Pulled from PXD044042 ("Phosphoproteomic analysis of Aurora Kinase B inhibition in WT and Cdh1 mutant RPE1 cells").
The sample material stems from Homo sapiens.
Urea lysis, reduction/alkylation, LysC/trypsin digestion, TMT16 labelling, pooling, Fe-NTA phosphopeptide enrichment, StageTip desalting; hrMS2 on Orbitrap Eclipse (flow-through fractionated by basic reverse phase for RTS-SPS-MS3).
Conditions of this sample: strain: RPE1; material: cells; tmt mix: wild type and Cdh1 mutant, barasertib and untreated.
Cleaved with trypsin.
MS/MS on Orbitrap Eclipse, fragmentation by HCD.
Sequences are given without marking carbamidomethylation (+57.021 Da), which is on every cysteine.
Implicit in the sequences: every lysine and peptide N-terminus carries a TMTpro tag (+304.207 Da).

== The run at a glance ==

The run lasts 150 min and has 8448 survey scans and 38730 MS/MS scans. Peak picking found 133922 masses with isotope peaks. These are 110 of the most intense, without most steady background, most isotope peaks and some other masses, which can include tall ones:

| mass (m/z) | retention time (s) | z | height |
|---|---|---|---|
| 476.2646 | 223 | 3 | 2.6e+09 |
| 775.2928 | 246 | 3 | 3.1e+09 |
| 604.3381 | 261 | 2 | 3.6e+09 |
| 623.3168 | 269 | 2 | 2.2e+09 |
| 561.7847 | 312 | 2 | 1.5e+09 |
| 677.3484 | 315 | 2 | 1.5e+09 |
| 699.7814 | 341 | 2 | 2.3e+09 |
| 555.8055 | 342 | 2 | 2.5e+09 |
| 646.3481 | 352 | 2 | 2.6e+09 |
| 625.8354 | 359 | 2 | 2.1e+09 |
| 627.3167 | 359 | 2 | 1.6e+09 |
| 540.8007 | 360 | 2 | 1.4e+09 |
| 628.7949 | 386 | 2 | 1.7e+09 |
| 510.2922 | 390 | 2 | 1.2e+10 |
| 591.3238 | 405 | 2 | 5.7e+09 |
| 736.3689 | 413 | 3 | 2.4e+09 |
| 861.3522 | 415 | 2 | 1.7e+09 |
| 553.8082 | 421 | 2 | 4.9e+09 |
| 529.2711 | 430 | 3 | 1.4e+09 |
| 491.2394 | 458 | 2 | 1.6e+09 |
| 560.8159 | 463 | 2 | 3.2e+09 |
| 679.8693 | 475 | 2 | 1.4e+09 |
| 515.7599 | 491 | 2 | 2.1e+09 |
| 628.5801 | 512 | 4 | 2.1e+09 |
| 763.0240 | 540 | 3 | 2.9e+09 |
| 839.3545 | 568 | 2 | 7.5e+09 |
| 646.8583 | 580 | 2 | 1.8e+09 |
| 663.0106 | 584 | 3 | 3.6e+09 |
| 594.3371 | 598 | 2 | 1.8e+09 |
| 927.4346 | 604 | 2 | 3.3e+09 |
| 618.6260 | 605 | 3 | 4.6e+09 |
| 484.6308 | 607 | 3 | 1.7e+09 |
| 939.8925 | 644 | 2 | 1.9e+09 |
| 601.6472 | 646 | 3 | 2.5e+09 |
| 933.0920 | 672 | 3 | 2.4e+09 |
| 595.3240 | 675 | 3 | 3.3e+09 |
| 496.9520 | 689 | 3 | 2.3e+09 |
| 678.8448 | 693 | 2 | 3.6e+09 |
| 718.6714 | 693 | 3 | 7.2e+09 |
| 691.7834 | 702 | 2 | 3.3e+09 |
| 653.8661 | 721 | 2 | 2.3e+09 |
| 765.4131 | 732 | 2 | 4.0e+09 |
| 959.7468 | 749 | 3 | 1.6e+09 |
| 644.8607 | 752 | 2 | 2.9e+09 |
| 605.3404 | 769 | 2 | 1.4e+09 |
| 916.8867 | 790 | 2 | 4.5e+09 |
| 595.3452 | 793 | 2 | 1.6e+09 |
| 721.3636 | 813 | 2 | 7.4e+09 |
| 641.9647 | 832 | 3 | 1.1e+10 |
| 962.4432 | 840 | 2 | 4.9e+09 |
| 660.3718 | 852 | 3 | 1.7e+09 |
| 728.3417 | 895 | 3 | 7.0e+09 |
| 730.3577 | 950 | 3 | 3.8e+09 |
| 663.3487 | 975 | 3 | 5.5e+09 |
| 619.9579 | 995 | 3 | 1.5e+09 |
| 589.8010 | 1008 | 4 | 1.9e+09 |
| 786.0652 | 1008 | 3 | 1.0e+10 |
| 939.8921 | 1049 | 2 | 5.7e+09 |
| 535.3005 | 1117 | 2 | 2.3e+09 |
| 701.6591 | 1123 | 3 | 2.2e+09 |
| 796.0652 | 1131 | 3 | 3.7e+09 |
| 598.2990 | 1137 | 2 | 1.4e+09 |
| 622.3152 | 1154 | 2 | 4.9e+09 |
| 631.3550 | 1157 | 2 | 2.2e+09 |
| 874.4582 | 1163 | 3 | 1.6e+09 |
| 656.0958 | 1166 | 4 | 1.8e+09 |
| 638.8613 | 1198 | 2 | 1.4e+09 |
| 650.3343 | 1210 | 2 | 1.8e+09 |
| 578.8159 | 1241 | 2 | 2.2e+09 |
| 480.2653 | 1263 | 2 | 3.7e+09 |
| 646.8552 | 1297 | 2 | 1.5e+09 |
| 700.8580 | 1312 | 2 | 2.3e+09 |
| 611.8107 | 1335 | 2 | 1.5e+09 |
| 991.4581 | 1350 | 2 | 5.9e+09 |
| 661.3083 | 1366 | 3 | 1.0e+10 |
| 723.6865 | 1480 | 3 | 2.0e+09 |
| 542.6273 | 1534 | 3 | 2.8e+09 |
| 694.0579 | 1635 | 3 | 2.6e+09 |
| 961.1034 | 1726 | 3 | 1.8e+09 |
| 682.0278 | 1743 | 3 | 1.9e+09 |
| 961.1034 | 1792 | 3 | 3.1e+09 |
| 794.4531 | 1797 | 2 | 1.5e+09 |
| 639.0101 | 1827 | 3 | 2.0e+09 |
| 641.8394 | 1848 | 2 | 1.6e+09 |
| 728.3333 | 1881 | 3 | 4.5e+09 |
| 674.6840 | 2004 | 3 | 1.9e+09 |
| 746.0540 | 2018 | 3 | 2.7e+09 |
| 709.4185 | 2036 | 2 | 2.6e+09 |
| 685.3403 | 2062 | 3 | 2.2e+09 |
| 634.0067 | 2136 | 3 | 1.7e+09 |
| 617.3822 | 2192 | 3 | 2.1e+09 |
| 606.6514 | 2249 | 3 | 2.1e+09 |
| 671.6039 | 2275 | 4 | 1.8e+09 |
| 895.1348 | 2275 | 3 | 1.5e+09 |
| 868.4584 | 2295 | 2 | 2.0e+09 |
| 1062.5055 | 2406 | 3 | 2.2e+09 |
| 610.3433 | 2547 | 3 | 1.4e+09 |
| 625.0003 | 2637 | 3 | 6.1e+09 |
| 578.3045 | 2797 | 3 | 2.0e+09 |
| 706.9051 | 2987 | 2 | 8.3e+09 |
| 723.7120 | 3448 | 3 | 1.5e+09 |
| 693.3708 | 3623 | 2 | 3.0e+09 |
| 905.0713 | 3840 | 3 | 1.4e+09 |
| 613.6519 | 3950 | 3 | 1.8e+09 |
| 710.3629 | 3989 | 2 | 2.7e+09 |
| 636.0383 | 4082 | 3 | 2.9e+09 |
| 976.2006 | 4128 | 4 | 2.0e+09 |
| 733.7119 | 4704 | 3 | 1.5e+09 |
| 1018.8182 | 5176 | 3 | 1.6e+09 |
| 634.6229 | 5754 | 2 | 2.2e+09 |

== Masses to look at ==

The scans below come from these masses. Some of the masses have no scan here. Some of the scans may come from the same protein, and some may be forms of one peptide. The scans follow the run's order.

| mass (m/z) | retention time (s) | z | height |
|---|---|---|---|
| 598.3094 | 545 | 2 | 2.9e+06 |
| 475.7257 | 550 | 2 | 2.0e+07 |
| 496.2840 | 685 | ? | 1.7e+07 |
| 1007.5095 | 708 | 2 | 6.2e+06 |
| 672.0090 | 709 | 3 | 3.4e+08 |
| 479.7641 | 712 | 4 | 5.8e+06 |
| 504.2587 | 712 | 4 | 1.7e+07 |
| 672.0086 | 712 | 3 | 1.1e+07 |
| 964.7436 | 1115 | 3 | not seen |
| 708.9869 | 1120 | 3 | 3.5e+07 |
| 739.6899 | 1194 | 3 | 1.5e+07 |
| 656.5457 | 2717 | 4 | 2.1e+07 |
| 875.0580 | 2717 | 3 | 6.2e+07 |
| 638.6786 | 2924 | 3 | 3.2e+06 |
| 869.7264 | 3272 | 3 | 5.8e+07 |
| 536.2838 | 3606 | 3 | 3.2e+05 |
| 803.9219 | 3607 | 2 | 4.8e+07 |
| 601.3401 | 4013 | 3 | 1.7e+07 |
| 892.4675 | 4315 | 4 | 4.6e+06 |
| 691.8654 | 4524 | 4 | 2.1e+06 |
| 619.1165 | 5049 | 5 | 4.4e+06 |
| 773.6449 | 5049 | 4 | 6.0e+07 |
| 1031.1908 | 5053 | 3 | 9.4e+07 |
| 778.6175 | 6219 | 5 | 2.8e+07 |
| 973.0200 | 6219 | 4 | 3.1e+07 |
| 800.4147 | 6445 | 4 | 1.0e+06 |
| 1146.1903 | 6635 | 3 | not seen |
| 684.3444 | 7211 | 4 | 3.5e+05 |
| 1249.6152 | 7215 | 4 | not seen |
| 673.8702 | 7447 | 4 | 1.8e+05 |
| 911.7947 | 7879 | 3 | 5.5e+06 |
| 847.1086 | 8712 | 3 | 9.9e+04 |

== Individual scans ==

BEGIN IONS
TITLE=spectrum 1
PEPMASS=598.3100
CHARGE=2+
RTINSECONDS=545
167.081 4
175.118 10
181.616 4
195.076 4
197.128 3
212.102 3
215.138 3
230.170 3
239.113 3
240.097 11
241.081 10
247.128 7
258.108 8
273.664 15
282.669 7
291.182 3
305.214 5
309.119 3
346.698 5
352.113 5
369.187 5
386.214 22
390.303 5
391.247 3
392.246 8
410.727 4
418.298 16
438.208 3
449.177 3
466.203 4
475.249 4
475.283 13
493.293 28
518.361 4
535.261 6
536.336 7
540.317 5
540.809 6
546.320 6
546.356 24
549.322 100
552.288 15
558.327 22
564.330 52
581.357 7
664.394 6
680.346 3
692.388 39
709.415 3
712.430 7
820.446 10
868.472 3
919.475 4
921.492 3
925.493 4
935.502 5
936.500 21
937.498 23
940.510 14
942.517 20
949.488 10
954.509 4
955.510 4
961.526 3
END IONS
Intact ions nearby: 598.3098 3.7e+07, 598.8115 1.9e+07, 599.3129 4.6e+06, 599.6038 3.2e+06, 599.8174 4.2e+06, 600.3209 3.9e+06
Identified fragments: {"y1": 175.12, "y3": 386.21, "b1": 418.30, "b2": 546.36, "y3-NH3": 369.19, "y5-H3PO4": 552.29, "y6-H3PO4": 680.35, "b4-H3PO4": 712.43, "a1": 390.30, "a2": 518.36, "p-H3PO4++": 549.32, "whole tag": 305.21}
Proposed sequence: LQPS[+79.9663]PNR [0.95]

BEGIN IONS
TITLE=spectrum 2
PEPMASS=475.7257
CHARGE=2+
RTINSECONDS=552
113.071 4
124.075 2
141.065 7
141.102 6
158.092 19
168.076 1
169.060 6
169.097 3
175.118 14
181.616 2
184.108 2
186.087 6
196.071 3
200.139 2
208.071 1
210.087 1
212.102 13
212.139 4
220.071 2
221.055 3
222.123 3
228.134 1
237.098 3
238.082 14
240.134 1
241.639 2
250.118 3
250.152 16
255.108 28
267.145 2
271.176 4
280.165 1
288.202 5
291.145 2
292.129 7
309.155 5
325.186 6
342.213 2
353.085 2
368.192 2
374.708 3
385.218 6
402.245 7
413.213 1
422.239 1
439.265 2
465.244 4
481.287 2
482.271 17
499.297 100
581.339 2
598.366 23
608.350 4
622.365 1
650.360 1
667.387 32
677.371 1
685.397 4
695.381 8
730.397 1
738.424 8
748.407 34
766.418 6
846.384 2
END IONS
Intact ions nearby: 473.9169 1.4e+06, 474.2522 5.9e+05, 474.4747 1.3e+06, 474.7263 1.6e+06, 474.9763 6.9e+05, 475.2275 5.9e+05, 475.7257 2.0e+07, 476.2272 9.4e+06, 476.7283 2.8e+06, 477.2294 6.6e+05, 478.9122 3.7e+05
Identified fragments: nothing assigned
Proposed sequence: none found

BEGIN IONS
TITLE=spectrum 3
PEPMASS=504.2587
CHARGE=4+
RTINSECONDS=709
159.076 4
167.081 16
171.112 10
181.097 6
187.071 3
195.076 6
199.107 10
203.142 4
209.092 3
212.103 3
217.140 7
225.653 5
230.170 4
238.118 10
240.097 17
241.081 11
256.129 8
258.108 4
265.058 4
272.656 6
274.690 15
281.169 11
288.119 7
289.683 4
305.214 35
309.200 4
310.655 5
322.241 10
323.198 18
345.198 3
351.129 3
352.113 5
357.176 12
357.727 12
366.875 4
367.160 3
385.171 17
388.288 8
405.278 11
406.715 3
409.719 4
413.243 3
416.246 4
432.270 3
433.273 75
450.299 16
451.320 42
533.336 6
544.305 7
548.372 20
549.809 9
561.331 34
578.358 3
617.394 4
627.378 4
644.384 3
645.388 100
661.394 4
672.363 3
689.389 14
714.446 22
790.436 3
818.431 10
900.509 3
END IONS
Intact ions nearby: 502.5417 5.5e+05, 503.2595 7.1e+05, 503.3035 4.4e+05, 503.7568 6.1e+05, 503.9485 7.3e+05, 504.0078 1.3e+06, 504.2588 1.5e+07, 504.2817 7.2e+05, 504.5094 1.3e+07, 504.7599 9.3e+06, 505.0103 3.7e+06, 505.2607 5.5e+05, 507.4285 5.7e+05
Identified fragments: {"y1": 451.32, "y2": 548.37, "y2++": 274.69, "y4++": 406.72, "b1": 433.27, "b2": 561.33, "b3": 689.39, "b4": 818.43, "y3-H3PO4": 617.39, "y3-H3PO4++": 309.20, "y4-H3PO4": 714.45, "y4-H3PO4++": 357.73, "y6-H3PO4": 900.51, "y8-H3PO4++": 549.81, "b2-NH3": 544.31, "b3-NH3": 672.36, "a1": 405.28, "a2": 533.34, "a3": 661.39, "a4": 790.44, "internal TG": 159.08, "internal PT-CO": 171.11, "internal PT-H2O": 181.10, "internal GE": 187.07, "internal PT": 199.11, "internal PTG-H2O": 238.12, "internal QE-H2O": 240.10, "internal PTG": 256.13, "internal QE": 258.11, "internal PS[+79.9663]": 265.06, "internal TGE": 288.12, "internal EPTG": 385.17, "whole tag": 305.21}
Proposed sequence: QQQEPTGEPS[+79.9663]PK [0.99]

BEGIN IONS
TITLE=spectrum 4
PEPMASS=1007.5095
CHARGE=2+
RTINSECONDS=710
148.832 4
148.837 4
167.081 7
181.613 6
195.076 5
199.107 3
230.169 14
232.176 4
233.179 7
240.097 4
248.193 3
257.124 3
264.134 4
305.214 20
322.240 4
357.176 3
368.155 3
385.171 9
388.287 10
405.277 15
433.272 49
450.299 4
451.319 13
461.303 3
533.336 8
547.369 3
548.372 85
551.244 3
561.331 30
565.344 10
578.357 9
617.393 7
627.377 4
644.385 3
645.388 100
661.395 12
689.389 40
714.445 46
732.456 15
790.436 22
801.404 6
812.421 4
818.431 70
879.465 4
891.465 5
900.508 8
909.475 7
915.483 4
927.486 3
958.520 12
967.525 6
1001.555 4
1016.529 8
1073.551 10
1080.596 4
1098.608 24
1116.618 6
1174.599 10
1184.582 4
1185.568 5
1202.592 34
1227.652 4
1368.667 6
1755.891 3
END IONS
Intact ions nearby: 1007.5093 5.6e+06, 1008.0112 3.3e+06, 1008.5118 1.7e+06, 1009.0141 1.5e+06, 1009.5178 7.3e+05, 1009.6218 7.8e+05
The same neutral mass as scan 3, at another charge and at about the same time. Shared peaks include that scan's b1, b2, b3, b4, y1 and y2.
Identified fragments: {"y1": 451.32, "y2": 548.37, "y4": 812.42, "b1": 433.27, "b2": 561.33, "b3": 689.39, "b4": 818.43, "b5": 915.48, "b6": 1016.53, "b7": 1073.55, "b8": 1202.59, "y3-H3PO4": 617.39, "y4-H3PO4": 714.45, "y6-H3PO4": 900.51, "y7-H3PO4": 1001.56, "y8-H3PO4": 1098.61, "y9-H3PO4": 1227.65, "b4-NH3": 801.40, "b8-H2O": 1184.58, "b8-NH3": 1185.57, "b10-H3PO4": 1368.67, "a1": 405.28, "a2": 533.34, "a3": 661.40, "a4": 790.44, "a8": 1174.60, "p-H3PO4++": 958.52, "internal PT": 199.11, "internal QQ": 257.12, "internal EPTG": 385.17, "whole tag": 305.21}
Proposed sequence: QQQEPTGEPS[+79.9663]PK [0.99]

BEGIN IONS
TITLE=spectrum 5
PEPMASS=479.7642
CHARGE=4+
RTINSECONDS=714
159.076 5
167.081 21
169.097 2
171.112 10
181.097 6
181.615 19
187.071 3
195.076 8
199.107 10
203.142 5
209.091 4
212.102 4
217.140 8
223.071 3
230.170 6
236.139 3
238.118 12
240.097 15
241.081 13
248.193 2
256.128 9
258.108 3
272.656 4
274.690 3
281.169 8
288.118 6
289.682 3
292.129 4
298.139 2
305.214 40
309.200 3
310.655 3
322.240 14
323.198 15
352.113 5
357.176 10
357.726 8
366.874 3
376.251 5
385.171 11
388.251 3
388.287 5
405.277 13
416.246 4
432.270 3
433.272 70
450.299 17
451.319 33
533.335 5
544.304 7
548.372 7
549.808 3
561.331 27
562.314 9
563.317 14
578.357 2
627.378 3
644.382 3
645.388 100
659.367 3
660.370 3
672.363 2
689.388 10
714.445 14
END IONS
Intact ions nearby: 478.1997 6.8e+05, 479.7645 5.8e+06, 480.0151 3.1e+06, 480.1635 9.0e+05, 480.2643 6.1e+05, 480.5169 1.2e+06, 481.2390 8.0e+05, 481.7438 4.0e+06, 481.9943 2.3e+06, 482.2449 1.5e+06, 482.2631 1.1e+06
Compared with scan 4, this peptide measures about 97.98 Da lighter. Shared peaks include that scan's b1, b2, b3, y1 and y2. Moved by the same mass: scan 4's y4 to 714.45.
Identified fragments: {"y1": 451.32, "y2": 548.37, "y2++": 274.69, "y3++": 309.20, "y4": 714.45, "y4++": 357.73, "y8++": 549.81, "b1": 433.27, "b2": 561.33, "b3": 689.39, "b2-NH3": 544.30, "b3-NH3": 672.36, "a1": 405.28, "a2": 533.34, "internal PTG-H2O": 238.12, "internal PTG": 256.13, "internal TGE": 288.12, "internal EPTG": 385.17, "whole tag": 305.21}
Proposed sequence: QQQEPTGEPS[-18.0106]PK [0.90]

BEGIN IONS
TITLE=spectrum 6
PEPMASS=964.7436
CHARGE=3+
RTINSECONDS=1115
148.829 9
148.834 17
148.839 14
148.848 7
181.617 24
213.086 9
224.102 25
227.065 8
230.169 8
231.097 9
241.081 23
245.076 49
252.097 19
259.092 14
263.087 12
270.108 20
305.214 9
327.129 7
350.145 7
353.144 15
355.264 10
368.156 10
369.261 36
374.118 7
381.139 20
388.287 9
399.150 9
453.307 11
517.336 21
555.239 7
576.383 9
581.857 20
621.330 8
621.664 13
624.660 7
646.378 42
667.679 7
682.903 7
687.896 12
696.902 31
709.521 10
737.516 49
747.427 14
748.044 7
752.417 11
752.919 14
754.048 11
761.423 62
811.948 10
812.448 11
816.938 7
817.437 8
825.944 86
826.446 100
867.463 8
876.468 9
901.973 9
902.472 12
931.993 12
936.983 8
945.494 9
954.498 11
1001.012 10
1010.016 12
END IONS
Identified fragments: {"y2": 263.09, "b1": 737.52, "b1++": 369.26, "b3++": 453.31, "b4++": 517.34, "b5++": 581.86, "b6++": 646.38, "b7++": 696.90, "b8++": 761.42, "b9++": 825.94, "b10++": 876.47, "y2-H2O": 245.08, "y3-H2O": 374.12, "b7-H2O++": 687.90, "b8-H2O++": 752.42, "b9-H2O++": 816.94, "b9-NH3++": 817.44, "b10-H2O++": 867.46, "b12-H3PO4++": 954.50, "a1": 709.52, "internal ET-H2O": 213.09, "internal ET": 231.10, "internal EE-H2O": 241.08, "internal EE": 259.09, "internal PAQEE": 555.24, "whole tag": 305.21, "b8-H2O++ isotope": 752.92, "b9++ isotope": 826.45}
Proposed sequence: KPAQEETEETSS[+79.9663]QES[+79.9663]AEED [0.40] or KPAQEETEETS[+79.9663]SQES[+79.9663]AEED [0.30] or KPAQEETEET[+79.9663]SSQES[+79.9663]AEED [0.15] or none of these [0.15]
Localization is not certain.

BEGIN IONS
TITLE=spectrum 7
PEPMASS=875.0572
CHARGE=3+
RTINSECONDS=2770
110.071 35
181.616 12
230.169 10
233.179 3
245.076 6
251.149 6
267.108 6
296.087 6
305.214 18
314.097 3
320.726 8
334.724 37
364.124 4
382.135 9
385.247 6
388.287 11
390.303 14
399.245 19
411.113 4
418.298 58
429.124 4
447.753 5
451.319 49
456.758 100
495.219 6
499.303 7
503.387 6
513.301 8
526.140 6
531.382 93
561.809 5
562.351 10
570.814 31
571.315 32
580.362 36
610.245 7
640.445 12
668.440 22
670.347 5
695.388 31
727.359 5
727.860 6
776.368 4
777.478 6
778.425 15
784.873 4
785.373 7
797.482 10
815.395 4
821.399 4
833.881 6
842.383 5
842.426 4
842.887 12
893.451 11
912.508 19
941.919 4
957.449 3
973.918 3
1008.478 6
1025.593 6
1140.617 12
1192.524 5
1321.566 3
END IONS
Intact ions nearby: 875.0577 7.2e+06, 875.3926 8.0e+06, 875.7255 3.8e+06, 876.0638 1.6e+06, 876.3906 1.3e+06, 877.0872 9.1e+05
Identified fragments: {"y1": 451.32, "y2": 580.36, "y3": 695.39, "y4": 842.43, "y5": 957.45, "b1": 418.30, "b2": 531.38, "b3": 668.44, "b3++": 334.72, "b4": 797.48, "b4++": 399.25, "b5": 912.51, "b5++": 456.76, "b6": 1025.59, "b6++": 513.30, "b7": 1140.62, "b7++": 570.81, "y2-H2O": 562.35, "y4-CH4SO": 778.43, "y5-CH4SO": 893.45, "y6-CH4SO": 1008.48, "b5-H2O++": 447.75, "b7-H2O++": 561.81, "b10-H3PO4++": 727.36, "b11-H3PO4++": 784.87, "b12-H3PO4++": 842.38, "a1": 390.30, "a2": 503.39, "a3": 640.45, "internal ED": 245.08, "internal LH": 251.15, "internal HE": 267.11, "internal HED-H2O": 364.12, "internal HED": 382.14, "internal LHED": 495.22, "imm(H)": 110.07, "whole tag": 305.21, "b7++ isotope": 571.32, "b10-H3PO4++ isotope": 727.86, "b11-H3PO4++ isotope": 785.37}
Proposed sequence: LLHEDLDES[+79.9663]DDDM[+15.9949]DEK [0.99]

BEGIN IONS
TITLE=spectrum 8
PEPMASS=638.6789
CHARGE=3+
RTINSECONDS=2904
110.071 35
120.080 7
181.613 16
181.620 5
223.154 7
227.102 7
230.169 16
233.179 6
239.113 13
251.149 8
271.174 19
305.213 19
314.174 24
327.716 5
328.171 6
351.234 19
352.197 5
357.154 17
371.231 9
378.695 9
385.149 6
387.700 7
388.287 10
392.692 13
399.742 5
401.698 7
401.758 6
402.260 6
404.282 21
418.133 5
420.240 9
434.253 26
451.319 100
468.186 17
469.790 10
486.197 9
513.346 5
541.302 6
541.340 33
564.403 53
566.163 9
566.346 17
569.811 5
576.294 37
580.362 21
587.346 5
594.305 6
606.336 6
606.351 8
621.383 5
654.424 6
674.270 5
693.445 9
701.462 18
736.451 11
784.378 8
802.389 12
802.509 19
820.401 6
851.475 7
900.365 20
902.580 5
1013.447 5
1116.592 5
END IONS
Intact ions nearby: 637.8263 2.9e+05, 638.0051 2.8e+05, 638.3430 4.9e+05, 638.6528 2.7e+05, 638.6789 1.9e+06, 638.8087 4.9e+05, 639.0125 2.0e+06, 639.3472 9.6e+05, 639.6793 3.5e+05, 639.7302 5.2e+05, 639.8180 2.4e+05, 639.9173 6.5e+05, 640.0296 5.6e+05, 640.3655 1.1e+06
Identified fragments: {"y1": 451.32, "y2": 564.40, "y3": 701.46, "y3++": 351.23, "y4": 802.51, "y4++": 401.76, "b5": 1013.45, "internal THI": 352.20, "imm(H)": 110.07, "whole tag": 305.21}
Proposed sequence: S[+79.9663]QRPCVTHIK [0.98]

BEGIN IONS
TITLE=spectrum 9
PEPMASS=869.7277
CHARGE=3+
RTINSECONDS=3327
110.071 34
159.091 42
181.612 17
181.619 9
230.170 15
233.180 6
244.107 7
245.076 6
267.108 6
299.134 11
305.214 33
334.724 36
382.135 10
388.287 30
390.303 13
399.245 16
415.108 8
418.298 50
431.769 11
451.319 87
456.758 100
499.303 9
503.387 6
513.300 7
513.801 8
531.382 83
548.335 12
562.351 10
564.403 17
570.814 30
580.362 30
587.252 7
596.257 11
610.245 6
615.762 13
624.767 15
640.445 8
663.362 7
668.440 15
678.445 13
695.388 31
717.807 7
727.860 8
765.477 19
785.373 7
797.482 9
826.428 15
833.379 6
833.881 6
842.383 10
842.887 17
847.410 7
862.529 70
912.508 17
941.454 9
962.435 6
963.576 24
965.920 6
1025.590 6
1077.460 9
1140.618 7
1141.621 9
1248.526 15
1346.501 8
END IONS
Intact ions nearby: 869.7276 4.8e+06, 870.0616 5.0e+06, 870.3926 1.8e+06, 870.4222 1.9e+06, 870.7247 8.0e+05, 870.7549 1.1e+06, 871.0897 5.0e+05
Compared with scan 7, the neutral mass is about 15.99 Da lighter. Shared peaks include scan 7's b5++, b6, b6++, b7, b7++, y1, y2 and y3. Moved by the same mass: scan 7's y4 to 826.43, y5 to 941.45.
Identified fragments: {"y1": 451.32, "y2": 580.36, "y3": 695.39, "y4": 826.43, "y5": 941.45, "b1": 418.30, "b2": 531.38, "b3": 668.44, "b3++": 334.72, "b4": 797.48, "b4++": 399.25, "b5": 912.51, "b5++": 456.76, "b6": 1025.59, "b6++": 513.30, "b7": 1140.62, "b7++": 570.81, "y2-H2O": 562.35, "b12-H3PO4++": 842.38, "a1": 390.30, "a2": 503.39, "a3": 640.45, "internal ED": 245.08, "internal HE": 267.11, "internal HED": 382.14, "imm(H)": 110.07, "whole tag": 305.21, "b6++ isotope": 513.80, "b12-H3PO4++ isotope": 842.89, "b7 isotope": 1141.62}
Proposed sequence: LLHEDLDES[+79.9663]DDDMDEK [0.99]

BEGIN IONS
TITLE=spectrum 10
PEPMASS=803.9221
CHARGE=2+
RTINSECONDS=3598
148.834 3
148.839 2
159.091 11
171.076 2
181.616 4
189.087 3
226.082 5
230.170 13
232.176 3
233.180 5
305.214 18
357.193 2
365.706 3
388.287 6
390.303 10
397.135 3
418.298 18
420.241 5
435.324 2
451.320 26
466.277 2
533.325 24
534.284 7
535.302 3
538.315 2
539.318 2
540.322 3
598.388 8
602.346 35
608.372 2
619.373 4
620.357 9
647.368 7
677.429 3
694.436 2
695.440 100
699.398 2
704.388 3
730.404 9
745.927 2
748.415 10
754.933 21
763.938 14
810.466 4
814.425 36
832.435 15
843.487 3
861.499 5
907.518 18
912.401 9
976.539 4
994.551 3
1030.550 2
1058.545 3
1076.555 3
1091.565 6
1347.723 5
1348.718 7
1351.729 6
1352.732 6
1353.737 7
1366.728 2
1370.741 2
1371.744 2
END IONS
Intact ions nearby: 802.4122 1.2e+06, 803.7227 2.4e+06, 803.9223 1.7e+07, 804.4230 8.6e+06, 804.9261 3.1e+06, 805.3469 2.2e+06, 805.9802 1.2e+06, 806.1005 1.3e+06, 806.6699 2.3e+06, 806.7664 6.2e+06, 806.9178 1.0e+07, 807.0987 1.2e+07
Identified fragments: {"y1": 451.32, "y2": 598.39, "y3": 695.44, "y4": 810.47, "y5": 907.52, "b1": 418.30, "b2": 533.33, "b5": 912.40, "y3-H2O": 677.43, "y6-H3PO4": 976.54, "y7-H3PO4": 1091.57, "b3-H3PO4": 602.35, "b4-H3PO4": 699.40, "b5-H3PO4": 814.43, "b7-H3PO4": 1058.55, "a1": 390.30, "p-H3PO4++": 754.93, "whole tag": 305.21}
Proposed sequence: LDS[+79.9663]PDPFK [0.99]

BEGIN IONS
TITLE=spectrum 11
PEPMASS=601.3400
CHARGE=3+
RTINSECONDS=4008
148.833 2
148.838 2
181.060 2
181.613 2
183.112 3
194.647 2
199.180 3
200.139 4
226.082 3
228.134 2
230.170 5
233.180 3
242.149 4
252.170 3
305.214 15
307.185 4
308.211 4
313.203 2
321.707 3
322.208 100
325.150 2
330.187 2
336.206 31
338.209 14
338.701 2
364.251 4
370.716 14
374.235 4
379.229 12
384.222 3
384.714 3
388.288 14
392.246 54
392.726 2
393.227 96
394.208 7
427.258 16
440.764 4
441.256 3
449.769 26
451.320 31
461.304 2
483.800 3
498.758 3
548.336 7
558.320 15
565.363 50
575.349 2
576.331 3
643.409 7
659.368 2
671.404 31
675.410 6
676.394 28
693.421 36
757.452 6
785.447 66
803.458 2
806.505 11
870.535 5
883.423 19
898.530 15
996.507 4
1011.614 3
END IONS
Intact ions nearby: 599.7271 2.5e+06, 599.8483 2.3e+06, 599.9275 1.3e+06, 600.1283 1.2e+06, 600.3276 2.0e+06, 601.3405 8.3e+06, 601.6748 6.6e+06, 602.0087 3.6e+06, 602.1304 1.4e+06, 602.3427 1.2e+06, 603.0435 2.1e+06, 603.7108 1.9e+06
Identified fragments: {"y1": 451.32, "y2": 565.36, "y3": 693.42, "y4": 806.51, "b1": 392.25, "b5": 883.42, "b6": 996.51, "y2-NH3": 548.34, "y3-H2O": 675.41, "y3-NH3": 676.39, "y3-NH3++": 338.70, "b3-H3PO4": 558.32, "b4-H3PO4": 671.40, "b5-H3PO4": 785.45, "b6-H3PO4": 898.53, "b7-H3PO4": 1011.61, "a1": 364.25, "a2": 461.30, "internal LN-CO": 200.14, "internal LN": 228.13, "internal LQ": 242.15, "whole tag": 305.21}
Proposed sequence: SPS[+79.9663]LNLLQNK [0.98]

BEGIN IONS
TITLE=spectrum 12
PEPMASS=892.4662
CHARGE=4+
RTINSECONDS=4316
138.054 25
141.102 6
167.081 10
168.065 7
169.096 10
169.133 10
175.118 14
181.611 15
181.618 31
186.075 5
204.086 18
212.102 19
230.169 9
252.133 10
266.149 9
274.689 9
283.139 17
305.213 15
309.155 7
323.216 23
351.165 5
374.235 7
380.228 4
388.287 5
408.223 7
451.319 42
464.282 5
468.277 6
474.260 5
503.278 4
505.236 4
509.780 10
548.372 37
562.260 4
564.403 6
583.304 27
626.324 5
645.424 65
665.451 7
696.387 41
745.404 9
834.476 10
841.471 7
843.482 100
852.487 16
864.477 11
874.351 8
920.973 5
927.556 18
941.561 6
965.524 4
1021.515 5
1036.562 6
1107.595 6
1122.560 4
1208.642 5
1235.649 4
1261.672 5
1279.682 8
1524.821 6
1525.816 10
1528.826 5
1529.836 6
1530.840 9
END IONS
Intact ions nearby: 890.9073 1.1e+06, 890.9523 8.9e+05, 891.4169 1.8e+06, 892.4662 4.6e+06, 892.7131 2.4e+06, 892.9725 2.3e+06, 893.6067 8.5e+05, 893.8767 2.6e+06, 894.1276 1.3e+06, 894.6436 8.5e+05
Identified fragments: {"y1": 451.32, "y2": 548.37, "y2++": 274.69, "y5": 864.48, "y7++": 509.78, "y8++": 583.30, "b12-H3PO4++": 965.52, "whole tag": 305.21}
Proposed sequence: LDS[+79.9663]PDPFKLNDPFQPFPGNDSPK at M+2 [0.30] or none of these [0.70]

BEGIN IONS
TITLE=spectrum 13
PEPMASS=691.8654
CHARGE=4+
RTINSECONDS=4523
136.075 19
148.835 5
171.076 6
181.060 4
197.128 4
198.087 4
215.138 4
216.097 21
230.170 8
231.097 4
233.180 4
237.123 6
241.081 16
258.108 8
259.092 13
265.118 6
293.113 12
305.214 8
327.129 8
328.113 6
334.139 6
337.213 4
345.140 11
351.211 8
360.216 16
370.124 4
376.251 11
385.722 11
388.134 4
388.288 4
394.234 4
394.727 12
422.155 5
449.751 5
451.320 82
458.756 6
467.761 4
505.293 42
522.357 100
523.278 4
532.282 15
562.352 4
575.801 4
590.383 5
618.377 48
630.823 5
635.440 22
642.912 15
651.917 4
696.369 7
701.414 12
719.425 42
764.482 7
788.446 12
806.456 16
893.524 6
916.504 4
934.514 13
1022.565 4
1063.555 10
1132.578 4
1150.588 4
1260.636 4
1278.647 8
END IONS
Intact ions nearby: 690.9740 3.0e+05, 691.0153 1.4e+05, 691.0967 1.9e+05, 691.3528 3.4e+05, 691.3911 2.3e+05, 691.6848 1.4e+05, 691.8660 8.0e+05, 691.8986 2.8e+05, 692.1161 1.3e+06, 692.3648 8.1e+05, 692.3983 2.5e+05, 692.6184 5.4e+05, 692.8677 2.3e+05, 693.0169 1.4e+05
Identified fragments: {"y1": 451.32, "y2": 522.36, "y3": 635.44, "y4": 764.48, "y5": 893.52, "y6": 1022.57, "b1": 376.25, "b2": 505.29, "b3": 618.38, "b4": 719.43, "b5": 806.46, "b6": 934.51, "b7": 1063.56, "b8": 1150.59, "b9": 1278.65, "b4-H2O": 701.41, "b5-H2O": 788.45, "b6-H2O": 916.50, "b8-H2O": 1132.58, "b9-H2O": 1260.64, "a3": 590.38, "internal LT-H2O": 197.13, "internal SQ-H2O": 198.09, "internal LT": 215.14, "internal SQ": 216.10, "internal EE-CO": 231.10, "internal TY-CO": 237.12, "internal EE-H2O": 241.08, "internal QE": 258.11, "internal EE": 259.09, "internal TY": 265.12, "internal YE": 293.11, "internal SQE-H2O": 327.13, "internal SQE": 345.14, "internal EEE-H2O": 370.12, "internal EEE": 388.13, "internal YEE": 422.16, "imm(Y)": 136.08, "whole tag": 305.21}
Proposed sequence: AELTSQESQISTYEEELAK [0.99]

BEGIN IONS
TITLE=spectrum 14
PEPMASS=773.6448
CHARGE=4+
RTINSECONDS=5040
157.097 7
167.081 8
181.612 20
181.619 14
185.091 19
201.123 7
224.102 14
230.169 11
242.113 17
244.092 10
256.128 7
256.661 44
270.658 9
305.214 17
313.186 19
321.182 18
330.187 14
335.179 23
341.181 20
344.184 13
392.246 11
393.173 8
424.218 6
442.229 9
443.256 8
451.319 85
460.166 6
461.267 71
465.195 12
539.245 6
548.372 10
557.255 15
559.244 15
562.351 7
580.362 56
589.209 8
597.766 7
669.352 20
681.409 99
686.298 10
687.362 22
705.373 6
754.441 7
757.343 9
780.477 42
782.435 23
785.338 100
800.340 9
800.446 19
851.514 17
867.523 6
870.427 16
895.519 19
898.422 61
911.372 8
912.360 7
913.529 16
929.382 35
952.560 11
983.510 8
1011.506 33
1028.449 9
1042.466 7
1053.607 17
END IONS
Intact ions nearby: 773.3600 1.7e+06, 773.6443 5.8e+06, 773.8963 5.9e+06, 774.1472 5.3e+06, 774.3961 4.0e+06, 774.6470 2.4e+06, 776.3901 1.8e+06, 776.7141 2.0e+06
Identified fragments: {"y1": 451.32, "y2": 580.36, "y3": 681.41, "y4": 780.48, "y5": 851.51, "y6": 952.56, "y7": 1053.61, "b1": 392.25, "b2": 559.24, "b4": 785.34, "b5": 898.42, "b6": 1011.51, "y2-H2O": 562.35, "b2-H3PO4": 461.27, "b4-H3PO4": 687.36, "b5-H3PO4": 800.45, "b6-H3PO4": 913.53, "a4": 757.34, "a5": 870.43, "a6": 983.51, "internal GV": 157.10, "internal PS-H2O": 167.08, "internal PS": 185.09, "internal VT": 201.12, "internal PSG-H2O": 224.10, "internal PSG": 242.11, "internal EN": 244.09, "internal PSGV": 341.18, "internal PSGVT": 442.23, "internal TDEN": 460.17, "internal PSGVTD": 557.26, "whole tag": 305.21}
Proposed sequence: SS[+79.9663]PELLPSGVTDENEVTTAVTEK [0.98]

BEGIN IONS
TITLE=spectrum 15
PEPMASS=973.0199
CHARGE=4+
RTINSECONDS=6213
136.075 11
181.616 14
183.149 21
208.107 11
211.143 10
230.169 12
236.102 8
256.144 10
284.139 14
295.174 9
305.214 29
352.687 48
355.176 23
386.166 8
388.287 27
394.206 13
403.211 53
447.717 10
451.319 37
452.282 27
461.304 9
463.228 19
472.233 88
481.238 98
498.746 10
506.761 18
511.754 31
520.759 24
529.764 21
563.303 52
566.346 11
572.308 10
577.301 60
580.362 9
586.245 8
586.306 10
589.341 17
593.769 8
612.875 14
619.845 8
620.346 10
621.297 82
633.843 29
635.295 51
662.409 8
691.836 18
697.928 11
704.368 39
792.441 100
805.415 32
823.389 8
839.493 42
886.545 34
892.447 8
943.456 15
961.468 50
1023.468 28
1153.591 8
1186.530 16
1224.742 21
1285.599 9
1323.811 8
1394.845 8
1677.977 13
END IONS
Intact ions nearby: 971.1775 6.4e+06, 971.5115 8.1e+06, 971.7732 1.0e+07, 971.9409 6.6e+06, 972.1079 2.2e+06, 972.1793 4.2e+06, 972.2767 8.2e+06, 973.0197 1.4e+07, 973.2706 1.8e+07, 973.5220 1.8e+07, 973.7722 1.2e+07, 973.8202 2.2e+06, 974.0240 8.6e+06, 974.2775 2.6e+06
Identified fragments: {"y1": 451.32, "y2": 566.35, "y4": 792.44, "y5": 1224.74, "y5++": 612.88, "y6": 1323.81, "y6++": 662.41, "y7": 1394.85, "y7++": 697.93, "y9": 1677.98, "y9++": 839.49, "b1": 452.28, "b2": 589.34, "b2++": 295.17, "b3": 704.37, "b3++": 352.69, "b4": 805.42, "b4++": 403.21, "b5": 892.45, "b8++": 635.30, "b9++": 691.84, "b4-H2O++": 394.21, "b6-H3PO4": 961.47, "b6-H3PO4++": 481.24, "b7-H3PO4++": 529.76, "b8-H3PO4++": 586.31, "internal PL-CO": 183.15, "internal PL": 211.14, "internal PW-CO": 256.14, "internal PW": 284.14, "internal PWA": 355.18, "internal PWAVK": 886.55, "whole tag": 305.21}
Proposed sequence: FHDTSS[+79.9663]PLLISGTSAAELPWAVKPEDK [0.95]

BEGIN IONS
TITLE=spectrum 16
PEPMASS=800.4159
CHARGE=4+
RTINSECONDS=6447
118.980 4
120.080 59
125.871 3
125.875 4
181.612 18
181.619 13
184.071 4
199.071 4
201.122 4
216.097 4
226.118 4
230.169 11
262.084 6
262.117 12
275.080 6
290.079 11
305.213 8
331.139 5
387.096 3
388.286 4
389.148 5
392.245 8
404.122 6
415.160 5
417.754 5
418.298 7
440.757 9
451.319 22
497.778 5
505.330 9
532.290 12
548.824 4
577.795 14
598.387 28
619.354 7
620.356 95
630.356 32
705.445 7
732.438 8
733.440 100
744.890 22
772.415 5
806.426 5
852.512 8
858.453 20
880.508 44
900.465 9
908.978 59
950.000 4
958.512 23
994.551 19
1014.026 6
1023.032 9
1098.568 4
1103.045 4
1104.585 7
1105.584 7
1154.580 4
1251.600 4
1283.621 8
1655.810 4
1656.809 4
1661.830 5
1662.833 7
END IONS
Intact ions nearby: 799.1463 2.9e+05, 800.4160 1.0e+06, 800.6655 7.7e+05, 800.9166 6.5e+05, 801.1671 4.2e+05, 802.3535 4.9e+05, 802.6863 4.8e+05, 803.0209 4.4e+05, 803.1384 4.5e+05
Identified fragments: {"y1": 451.32, "y2": 598.39, "y6++": 548.82, "y7++": 630.36, "y9++": 744.89, "y11++": 858.45, "y12++": 908.98, "y13++": 958.51, "y14++": 1023.03, "y15++": 1103.05, "b1": 392.25, "b2": 505.33, "b3": 620.36, "b4": 733.44, "b5": 880.51, "b6": 994.55, "b7": 1154.58, "b8": 1283.62, "b18++": 1251.60, "y12-NH3++": 900.47, "y13-NH3++": 950.00, "y14-H2O++": 1014.03, "a4": 705.45, "a5": 852.51, "internal VT": 201.12, "internal TN": 216.10, "internal CE-CO": 262.08, "internal FN": 262.12, "internal NC": 275.08, "internal CE": 290.08, "internal CEV": 389.15, "internal NCE": 404.12, "imm(F)": 120.08, "whole tag": 305.21}
Proposed sequence: SLDLFNCEVTNLNDYRENVFK [0.99]

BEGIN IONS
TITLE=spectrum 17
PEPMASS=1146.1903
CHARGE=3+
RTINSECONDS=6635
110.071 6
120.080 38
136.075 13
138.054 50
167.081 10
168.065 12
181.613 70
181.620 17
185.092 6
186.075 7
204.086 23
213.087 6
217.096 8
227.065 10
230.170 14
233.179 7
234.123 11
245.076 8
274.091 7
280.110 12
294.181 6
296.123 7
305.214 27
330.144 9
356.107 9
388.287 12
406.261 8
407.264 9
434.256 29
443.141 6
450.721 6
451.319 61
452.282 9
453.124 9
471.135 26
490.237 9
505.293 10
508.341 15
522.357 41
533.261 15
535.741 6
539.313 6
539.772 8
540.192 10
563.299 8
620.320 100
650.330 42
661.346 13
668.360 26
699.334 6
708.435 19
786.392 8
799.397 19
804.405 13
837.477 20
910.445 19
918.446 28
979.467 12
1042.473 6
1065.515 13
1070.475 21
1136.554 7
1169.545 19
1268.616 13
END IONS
Identified fragments: {"y1": 451.32, "y2": 522.36, "y3": 708.44, "y4": 837.48, "b1": 434.26, "b2": 505.29, "b3": 620.32, "b5": 804.41, "b6": 918.45, "b7": 1065.52, "b8": 1136.55, "b5-H2O": 786.39, "a1": 406.26, "imm(F)": 120.08, "imm(Y)": 136.08, "whole tag": 305.21}
Proposed sequence: EADPSNFANFSAYPS[+79.9663]EEDMIEWAK [0.35] or EADPSNFANFS[+79.9663]AYPSEEDMIEWAK [0.30] or EADPSNFANFSAY[+79.9663]PSEEDMIEWAK [0.25]
Localization is not certain.

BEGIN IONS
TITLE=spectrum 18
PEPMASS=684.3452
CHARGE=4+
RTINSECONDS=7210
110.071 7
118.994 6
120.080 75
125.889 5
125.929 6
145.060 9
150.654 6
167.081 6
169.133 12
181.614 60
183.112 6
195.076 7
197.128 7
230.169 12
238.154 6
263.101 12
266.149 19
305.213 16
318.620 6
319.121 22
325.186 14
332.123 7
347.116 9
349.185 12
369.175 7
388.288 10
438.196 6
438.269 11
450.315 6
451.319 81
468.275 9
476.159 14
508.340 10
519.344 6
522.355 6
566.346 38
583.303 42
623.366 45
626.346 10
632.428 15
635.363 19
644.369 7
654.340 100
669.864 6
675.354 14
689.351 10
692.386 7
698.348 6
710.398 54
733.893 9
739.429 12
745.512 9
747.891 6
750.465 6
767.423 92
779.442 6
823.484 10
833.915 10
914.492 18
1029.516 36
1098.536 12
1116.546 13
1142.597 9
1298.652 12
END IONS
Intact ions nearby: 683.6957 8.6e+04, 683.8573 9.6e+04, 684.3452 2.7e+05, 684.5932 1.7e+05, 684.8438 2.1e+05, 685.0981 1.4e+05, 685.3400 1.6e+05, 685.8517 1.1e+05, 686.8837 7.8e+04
Identified fragments: {"y1": 451.32, "y2": 566.35, "y3": 623.37, "y4": 710.40, "y5": 823.48, "y8": 1142.60, "y10++": 669.86, "b1": 468.28, "b2": 583.30, "b3": 654.34, "b4": 767.42, "b5": 914.49, "b6": 1029.52, "b7": 1116.55, "y4-H2O": 692.39, "b7-H2O": 1098.54, "b9-H3PO4": 1298.65, "a3": 626.35, "a4": 739.43, "internal SG": 145.06, "internal PV-CO": 169.13, "internal PV": 197.13, "internal FD": 263.10, "internal PVN[+0.9840]G": 369.18, "imm(F)": 120.08, "whole tag": 305.21}
Proposed sequence: YDAIFDSLS[+79.9663]PVN[+0.9840]GFLSGDK [0.90]

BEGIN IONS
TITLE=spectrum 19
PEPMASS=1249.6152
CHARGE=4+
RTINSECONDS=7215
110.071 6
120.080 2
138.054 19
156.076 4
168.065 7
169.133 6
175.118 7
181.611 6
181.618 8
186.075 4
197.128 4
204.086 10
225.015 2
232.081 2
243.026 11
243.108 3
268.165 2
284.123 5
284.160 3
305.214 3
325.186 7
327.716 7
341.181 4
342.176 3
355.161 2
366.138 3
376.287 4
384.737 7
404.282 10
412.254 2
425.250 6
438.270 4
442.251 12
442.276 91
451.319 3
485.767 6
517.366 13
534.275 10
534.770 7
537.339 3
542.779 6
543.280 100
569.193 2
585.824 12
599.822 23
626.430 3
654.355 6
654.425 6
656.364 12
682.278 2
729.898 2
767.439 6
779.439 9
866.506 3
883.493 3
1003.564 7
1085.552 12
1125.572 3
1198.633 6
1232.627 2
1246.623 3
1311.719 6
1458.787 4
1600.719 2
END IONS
Identified fragments: nothing assigned
Proposed sequence: unidentified

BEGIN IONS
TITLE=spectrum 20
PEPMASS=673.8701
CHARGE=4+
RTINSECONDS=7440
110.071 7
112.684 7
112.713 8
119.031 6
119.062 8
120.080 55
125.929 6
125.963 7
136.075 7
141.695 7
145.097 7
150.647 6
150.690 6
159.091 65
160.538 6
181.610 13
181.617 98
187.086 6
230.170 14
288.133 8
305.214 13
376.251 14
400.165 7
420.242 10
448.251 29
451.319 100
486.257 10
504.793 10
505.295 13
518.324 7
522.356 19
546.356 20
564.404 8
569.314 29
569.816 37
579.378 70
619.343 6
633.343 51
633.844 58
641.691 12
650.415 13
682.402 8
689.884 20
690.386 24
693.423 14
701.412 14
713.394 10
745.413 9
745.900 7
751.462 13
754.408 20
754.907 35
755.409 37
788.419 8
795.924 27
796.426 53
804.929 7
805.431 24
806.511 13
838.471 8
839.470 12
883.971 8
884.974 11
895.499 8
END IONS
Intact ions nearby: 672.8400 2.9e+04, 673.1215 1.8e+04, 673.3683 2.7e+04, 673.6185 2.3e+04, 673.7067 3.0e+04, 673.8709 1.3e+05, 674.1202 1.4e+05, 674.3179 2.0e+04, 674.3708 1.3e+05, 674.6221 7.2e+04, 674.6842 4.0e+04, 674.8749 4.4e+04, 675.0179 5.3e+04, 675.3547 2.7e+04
Identified fragments: {"y1": 451.32, "y2": 522.36, "y3": 579.38, "y4": 650.42, "y5": 751.46, "b1": 376.25, "b4": 701.41, "b5": 838.47, "b6": 895.50, "b6++": 448.25, "b7++": 504.79, "b8++": 569.31, "b9++": 633.34, "b10++": 689.88, "b11++": 754.41, "b12++": 804.93, "b11-NH3++": 745.90, "b12-H2O++": 795.92, "internal TW": 288.13, "imm(H)": 110.07, "imm(F)": 120.08, "imm(W)": 159.09, "whole tag": 305.21, "b8++ isotope": 569.82, "b9++ isotope": 633.84, "b10++ isotope": 690.39, "b11++ isotope": 754.91, "b11++ 2nd isotope": 755.41}
Proposed sequence: APIDHGLEQLETWFTAGAK [0.99]

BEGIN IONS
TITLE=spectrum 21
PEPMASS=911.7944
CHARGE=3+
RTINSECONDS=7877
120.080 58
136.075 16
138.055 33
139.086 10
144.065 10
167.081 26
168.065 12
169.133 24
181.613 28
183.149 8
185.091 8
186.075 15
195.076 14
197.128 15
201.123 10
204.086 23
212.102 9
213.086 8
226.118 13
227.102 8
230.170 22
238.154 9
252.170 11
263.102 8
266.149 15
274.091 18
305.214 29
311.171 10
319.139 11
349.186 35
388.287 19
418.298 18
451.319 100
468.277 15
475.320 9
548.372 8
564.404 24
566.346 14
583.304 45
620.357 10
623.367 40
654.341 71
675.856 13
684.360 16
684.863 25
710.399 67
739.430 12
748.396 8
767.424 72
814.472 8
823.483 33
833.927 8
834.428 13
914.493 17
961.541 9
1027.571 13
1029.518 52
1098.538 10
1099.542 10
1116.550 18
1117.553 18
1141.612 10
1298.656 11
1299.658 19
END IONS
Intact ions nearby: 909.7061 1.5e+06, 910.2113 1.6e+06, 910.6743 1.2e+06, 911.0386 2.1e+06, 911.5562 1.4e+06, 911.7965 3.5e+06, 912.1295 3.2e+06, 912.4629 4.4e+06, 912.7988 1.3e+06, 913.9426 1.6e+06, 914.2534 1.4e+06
Compared with scan 18, this peptide measures about 0.99 Da lighter. The peaks in common include that scan's b5, b6, b7, y1, y2, y3, y4 and y5. Moved by the same mass: scan 18's y8 to 1141.61.
Identified fragments: {"y1": 451.32, "y2": 566.35, "y3": 623.37, "y4": 710.40, "y5": 823.48, "y7": 1027.57, "y8": 1141.61, "b1": 468.28, "b2": 583.30, "b3": 654.34, "b4": 767.42, "b5": 914.49, "b6": 1029.52, "b7": 1116.55, "b7-H2O": 1098.54, "b9-H3PO4": 1298.66, "a4": 739.43, "internal PV-CO": 169.13, "internal PV": 197.13, "internal SL": 201.12, "internal FD": 263.10, "internal PVN": 311.17, "internal NGF": 319.14, "imm(F)": 120.08, "imm(Y)": 136.08, "whole tag": 305.21, "b7-H2O isotope": 1099.54, "b7 isotope": 1117.55}
Proposed sequence: YDAIFDSLS[+79.9663]PVNGFLSGDK [0.99]

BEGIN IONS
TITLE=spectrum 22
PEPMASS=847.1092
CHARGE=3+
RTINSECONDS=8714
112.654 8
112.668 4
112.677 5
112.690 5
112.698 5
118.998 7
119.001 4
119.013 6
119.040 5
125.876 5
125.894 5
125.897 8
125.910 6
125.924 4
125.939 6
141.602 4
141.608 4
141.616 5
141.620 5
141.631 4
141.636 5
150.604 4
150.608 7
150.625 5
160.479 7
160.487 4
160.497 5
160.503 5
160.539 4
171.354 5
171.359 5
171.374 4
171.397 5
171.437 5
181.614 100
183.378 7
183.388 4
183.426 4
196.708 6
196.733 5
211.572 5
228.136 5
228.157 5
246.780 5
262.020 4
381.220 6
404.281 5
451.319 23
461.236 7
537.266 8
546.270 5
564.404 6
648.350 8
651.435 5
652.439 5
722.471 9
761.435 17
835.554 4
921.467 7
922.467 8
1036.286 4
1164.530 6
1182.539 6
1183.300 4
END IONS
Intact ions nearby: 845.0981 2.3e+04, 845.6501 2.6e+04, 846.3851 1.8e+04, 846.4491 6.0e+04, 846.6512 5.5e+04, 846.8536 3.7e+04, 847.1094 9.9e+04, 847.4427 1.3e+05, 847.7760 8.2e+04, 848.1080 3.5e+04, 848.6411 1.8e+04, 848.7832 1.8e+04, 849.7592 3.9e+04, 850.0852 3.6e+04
Identified fragments: {"y1": 451.32, "y2": 564.40, "y3": 651.44, "y4": 722.47, "y5": 835.55, "b1": 404.28, "b3": 648.35, "b4": 761.44, "b5": 921.47, "b7": 1182.54, "b7-H2O": 1164.53, "b5 isotope": 922.47}
Proposed sequence: VEDLCCTLYDMLASIK [0.99]

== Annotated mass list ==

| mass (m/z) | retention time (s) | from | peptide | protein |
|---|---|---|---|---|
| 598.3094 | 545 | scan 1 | LQPS[+79.9663]PNR | ASAP2 |
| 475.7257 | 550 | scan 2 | unknown | - |
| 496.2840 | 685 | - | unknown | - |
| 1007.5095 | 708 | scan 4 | QQQEPTGEPS[+79.9663]PK | HMGA2 |
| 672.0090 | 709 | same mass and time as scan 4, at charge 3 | QQQEPTGEPS[+79.9663]PK | HMGA2 |
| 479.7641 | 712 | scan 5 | QQQEPTGEPS[-18.0106]PK | HMGA2 |
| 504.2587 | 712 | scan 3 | QQQEPTGEPS[+79.9663]PK | HMGA2 |
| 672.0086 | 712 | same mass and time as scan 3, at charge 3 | QQQEPTGEPS[+79.9663]PK | HMGA2 |
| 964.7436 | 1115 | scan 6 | KPAQEETEETSS[+79.9663]QES[+79.9663]AEED (site uncertain) | HMGA2 |
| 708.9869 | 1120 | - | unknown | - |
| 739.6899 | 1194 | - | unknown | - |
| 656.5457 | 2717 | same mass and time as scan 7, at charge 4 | LLHEDLDES[+79.9663]DDDM[+15.9949]DEK | ASAP2 |
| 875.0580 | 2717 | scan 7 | LLHEDLDES[+79.9663]DDDM[+15.9949]DEK | ASAP2 |
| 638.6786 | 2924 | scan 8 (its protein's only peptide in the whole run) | S[+79.9663]QRPCVTHIK | KLF5 (rests on one peptide) |
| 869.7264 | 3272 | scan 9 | LLHEDLDES[+79.9663]DDDMDEK | ASAP2 |
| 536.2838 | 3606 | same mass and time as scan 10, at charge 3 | LDS[+79.9663]PDPFK | EPS15 |
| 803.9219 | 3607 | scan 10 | LDS[+79.9663]PDPFK | EPS15 |
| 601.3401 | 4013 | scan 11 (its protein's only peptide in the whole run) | SPS[+79.9663]LNLLQNK | RIPK2 (rests on one peptide) |
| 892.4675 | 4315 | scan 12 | LDS[+79.9663]PDPFKLNDPFQPFPGNDSPK at M+2 (only a guess) | EPS15, if the peptide is right |
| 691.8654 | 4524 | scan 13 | AELTSQESQISTYEEELAK | EPS15 |
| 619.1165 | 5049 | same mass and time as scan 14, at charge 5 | SS[+79.9663]PELLPSGVTDENEVTTAVTEK | EPS15 |
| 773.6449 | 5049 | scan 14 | SS[+79.9663]PELLPSGVTDENEVTTAVTEK | EPS15 |
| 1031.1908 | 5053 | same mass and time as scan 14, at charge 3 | SS[+79.9663]PELLPSGVTDENEVTTAVTEK | EPS15 |
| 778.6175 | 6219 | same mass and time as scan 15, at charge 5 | FHDTSS[+79.9663]PLLISGTSAAELPWAVKPEDK | EPS15 |
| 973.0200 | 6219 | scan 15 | FHDTSS[+79.9663]PLLISGTSAAELPWAVKPEDK | EPS15 |
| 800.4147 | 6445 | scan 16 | SLDLFNCEVTNLNDYRENVFK | ANP32A |
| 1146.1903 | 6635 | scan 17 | EADPSNFANFSAYPS[+79.9663]EEDMIEWAK (site uncertain) | EPS15 |
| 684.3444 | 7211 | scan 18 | YDAIFDSLS[+79.9663]PVN[+0.9840]GFLSGDK | EPS15 |
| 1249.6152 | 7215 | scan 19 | unknown | - |
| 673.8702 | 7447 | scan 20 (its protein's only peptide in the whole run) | APIDHGLEQLETWFTAGAK | STAT2 (rests on one peptide) |
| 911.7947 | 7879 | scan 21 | YDAIFDSLS[+79.9663]PVNGFLSGDK | EPS15 |
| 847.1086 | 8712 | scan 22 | VEDLCCTLYDMLASIK | ASCC3 |

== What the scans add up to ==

- Scans 1, 7 and 9: 2 peptides of Arf-GAP with SH3 domain, ANK repeat and PH domain-containing protein 2 (ASAP2, O43150). These scans cover residues 693-715 of its 1006 residues.
- Scans 3, 4, 5 and 6: 2 peptides of High mobility group protein HMGI-C (HMGA2, P52926). These scans cover residues 35-46 and 91-109 of its 109 residues.
- Scans 10, 13, 14, 15, 17, 18 and 21: 6 peptides of Epidermal growth factor receptor substrate 15 (EPS15, P42566). These scans cover residues 103-129, 132-150, 431-449, 562-584, 794-801 and 837-860 of its 896 residues. Scan 12 may belong here too.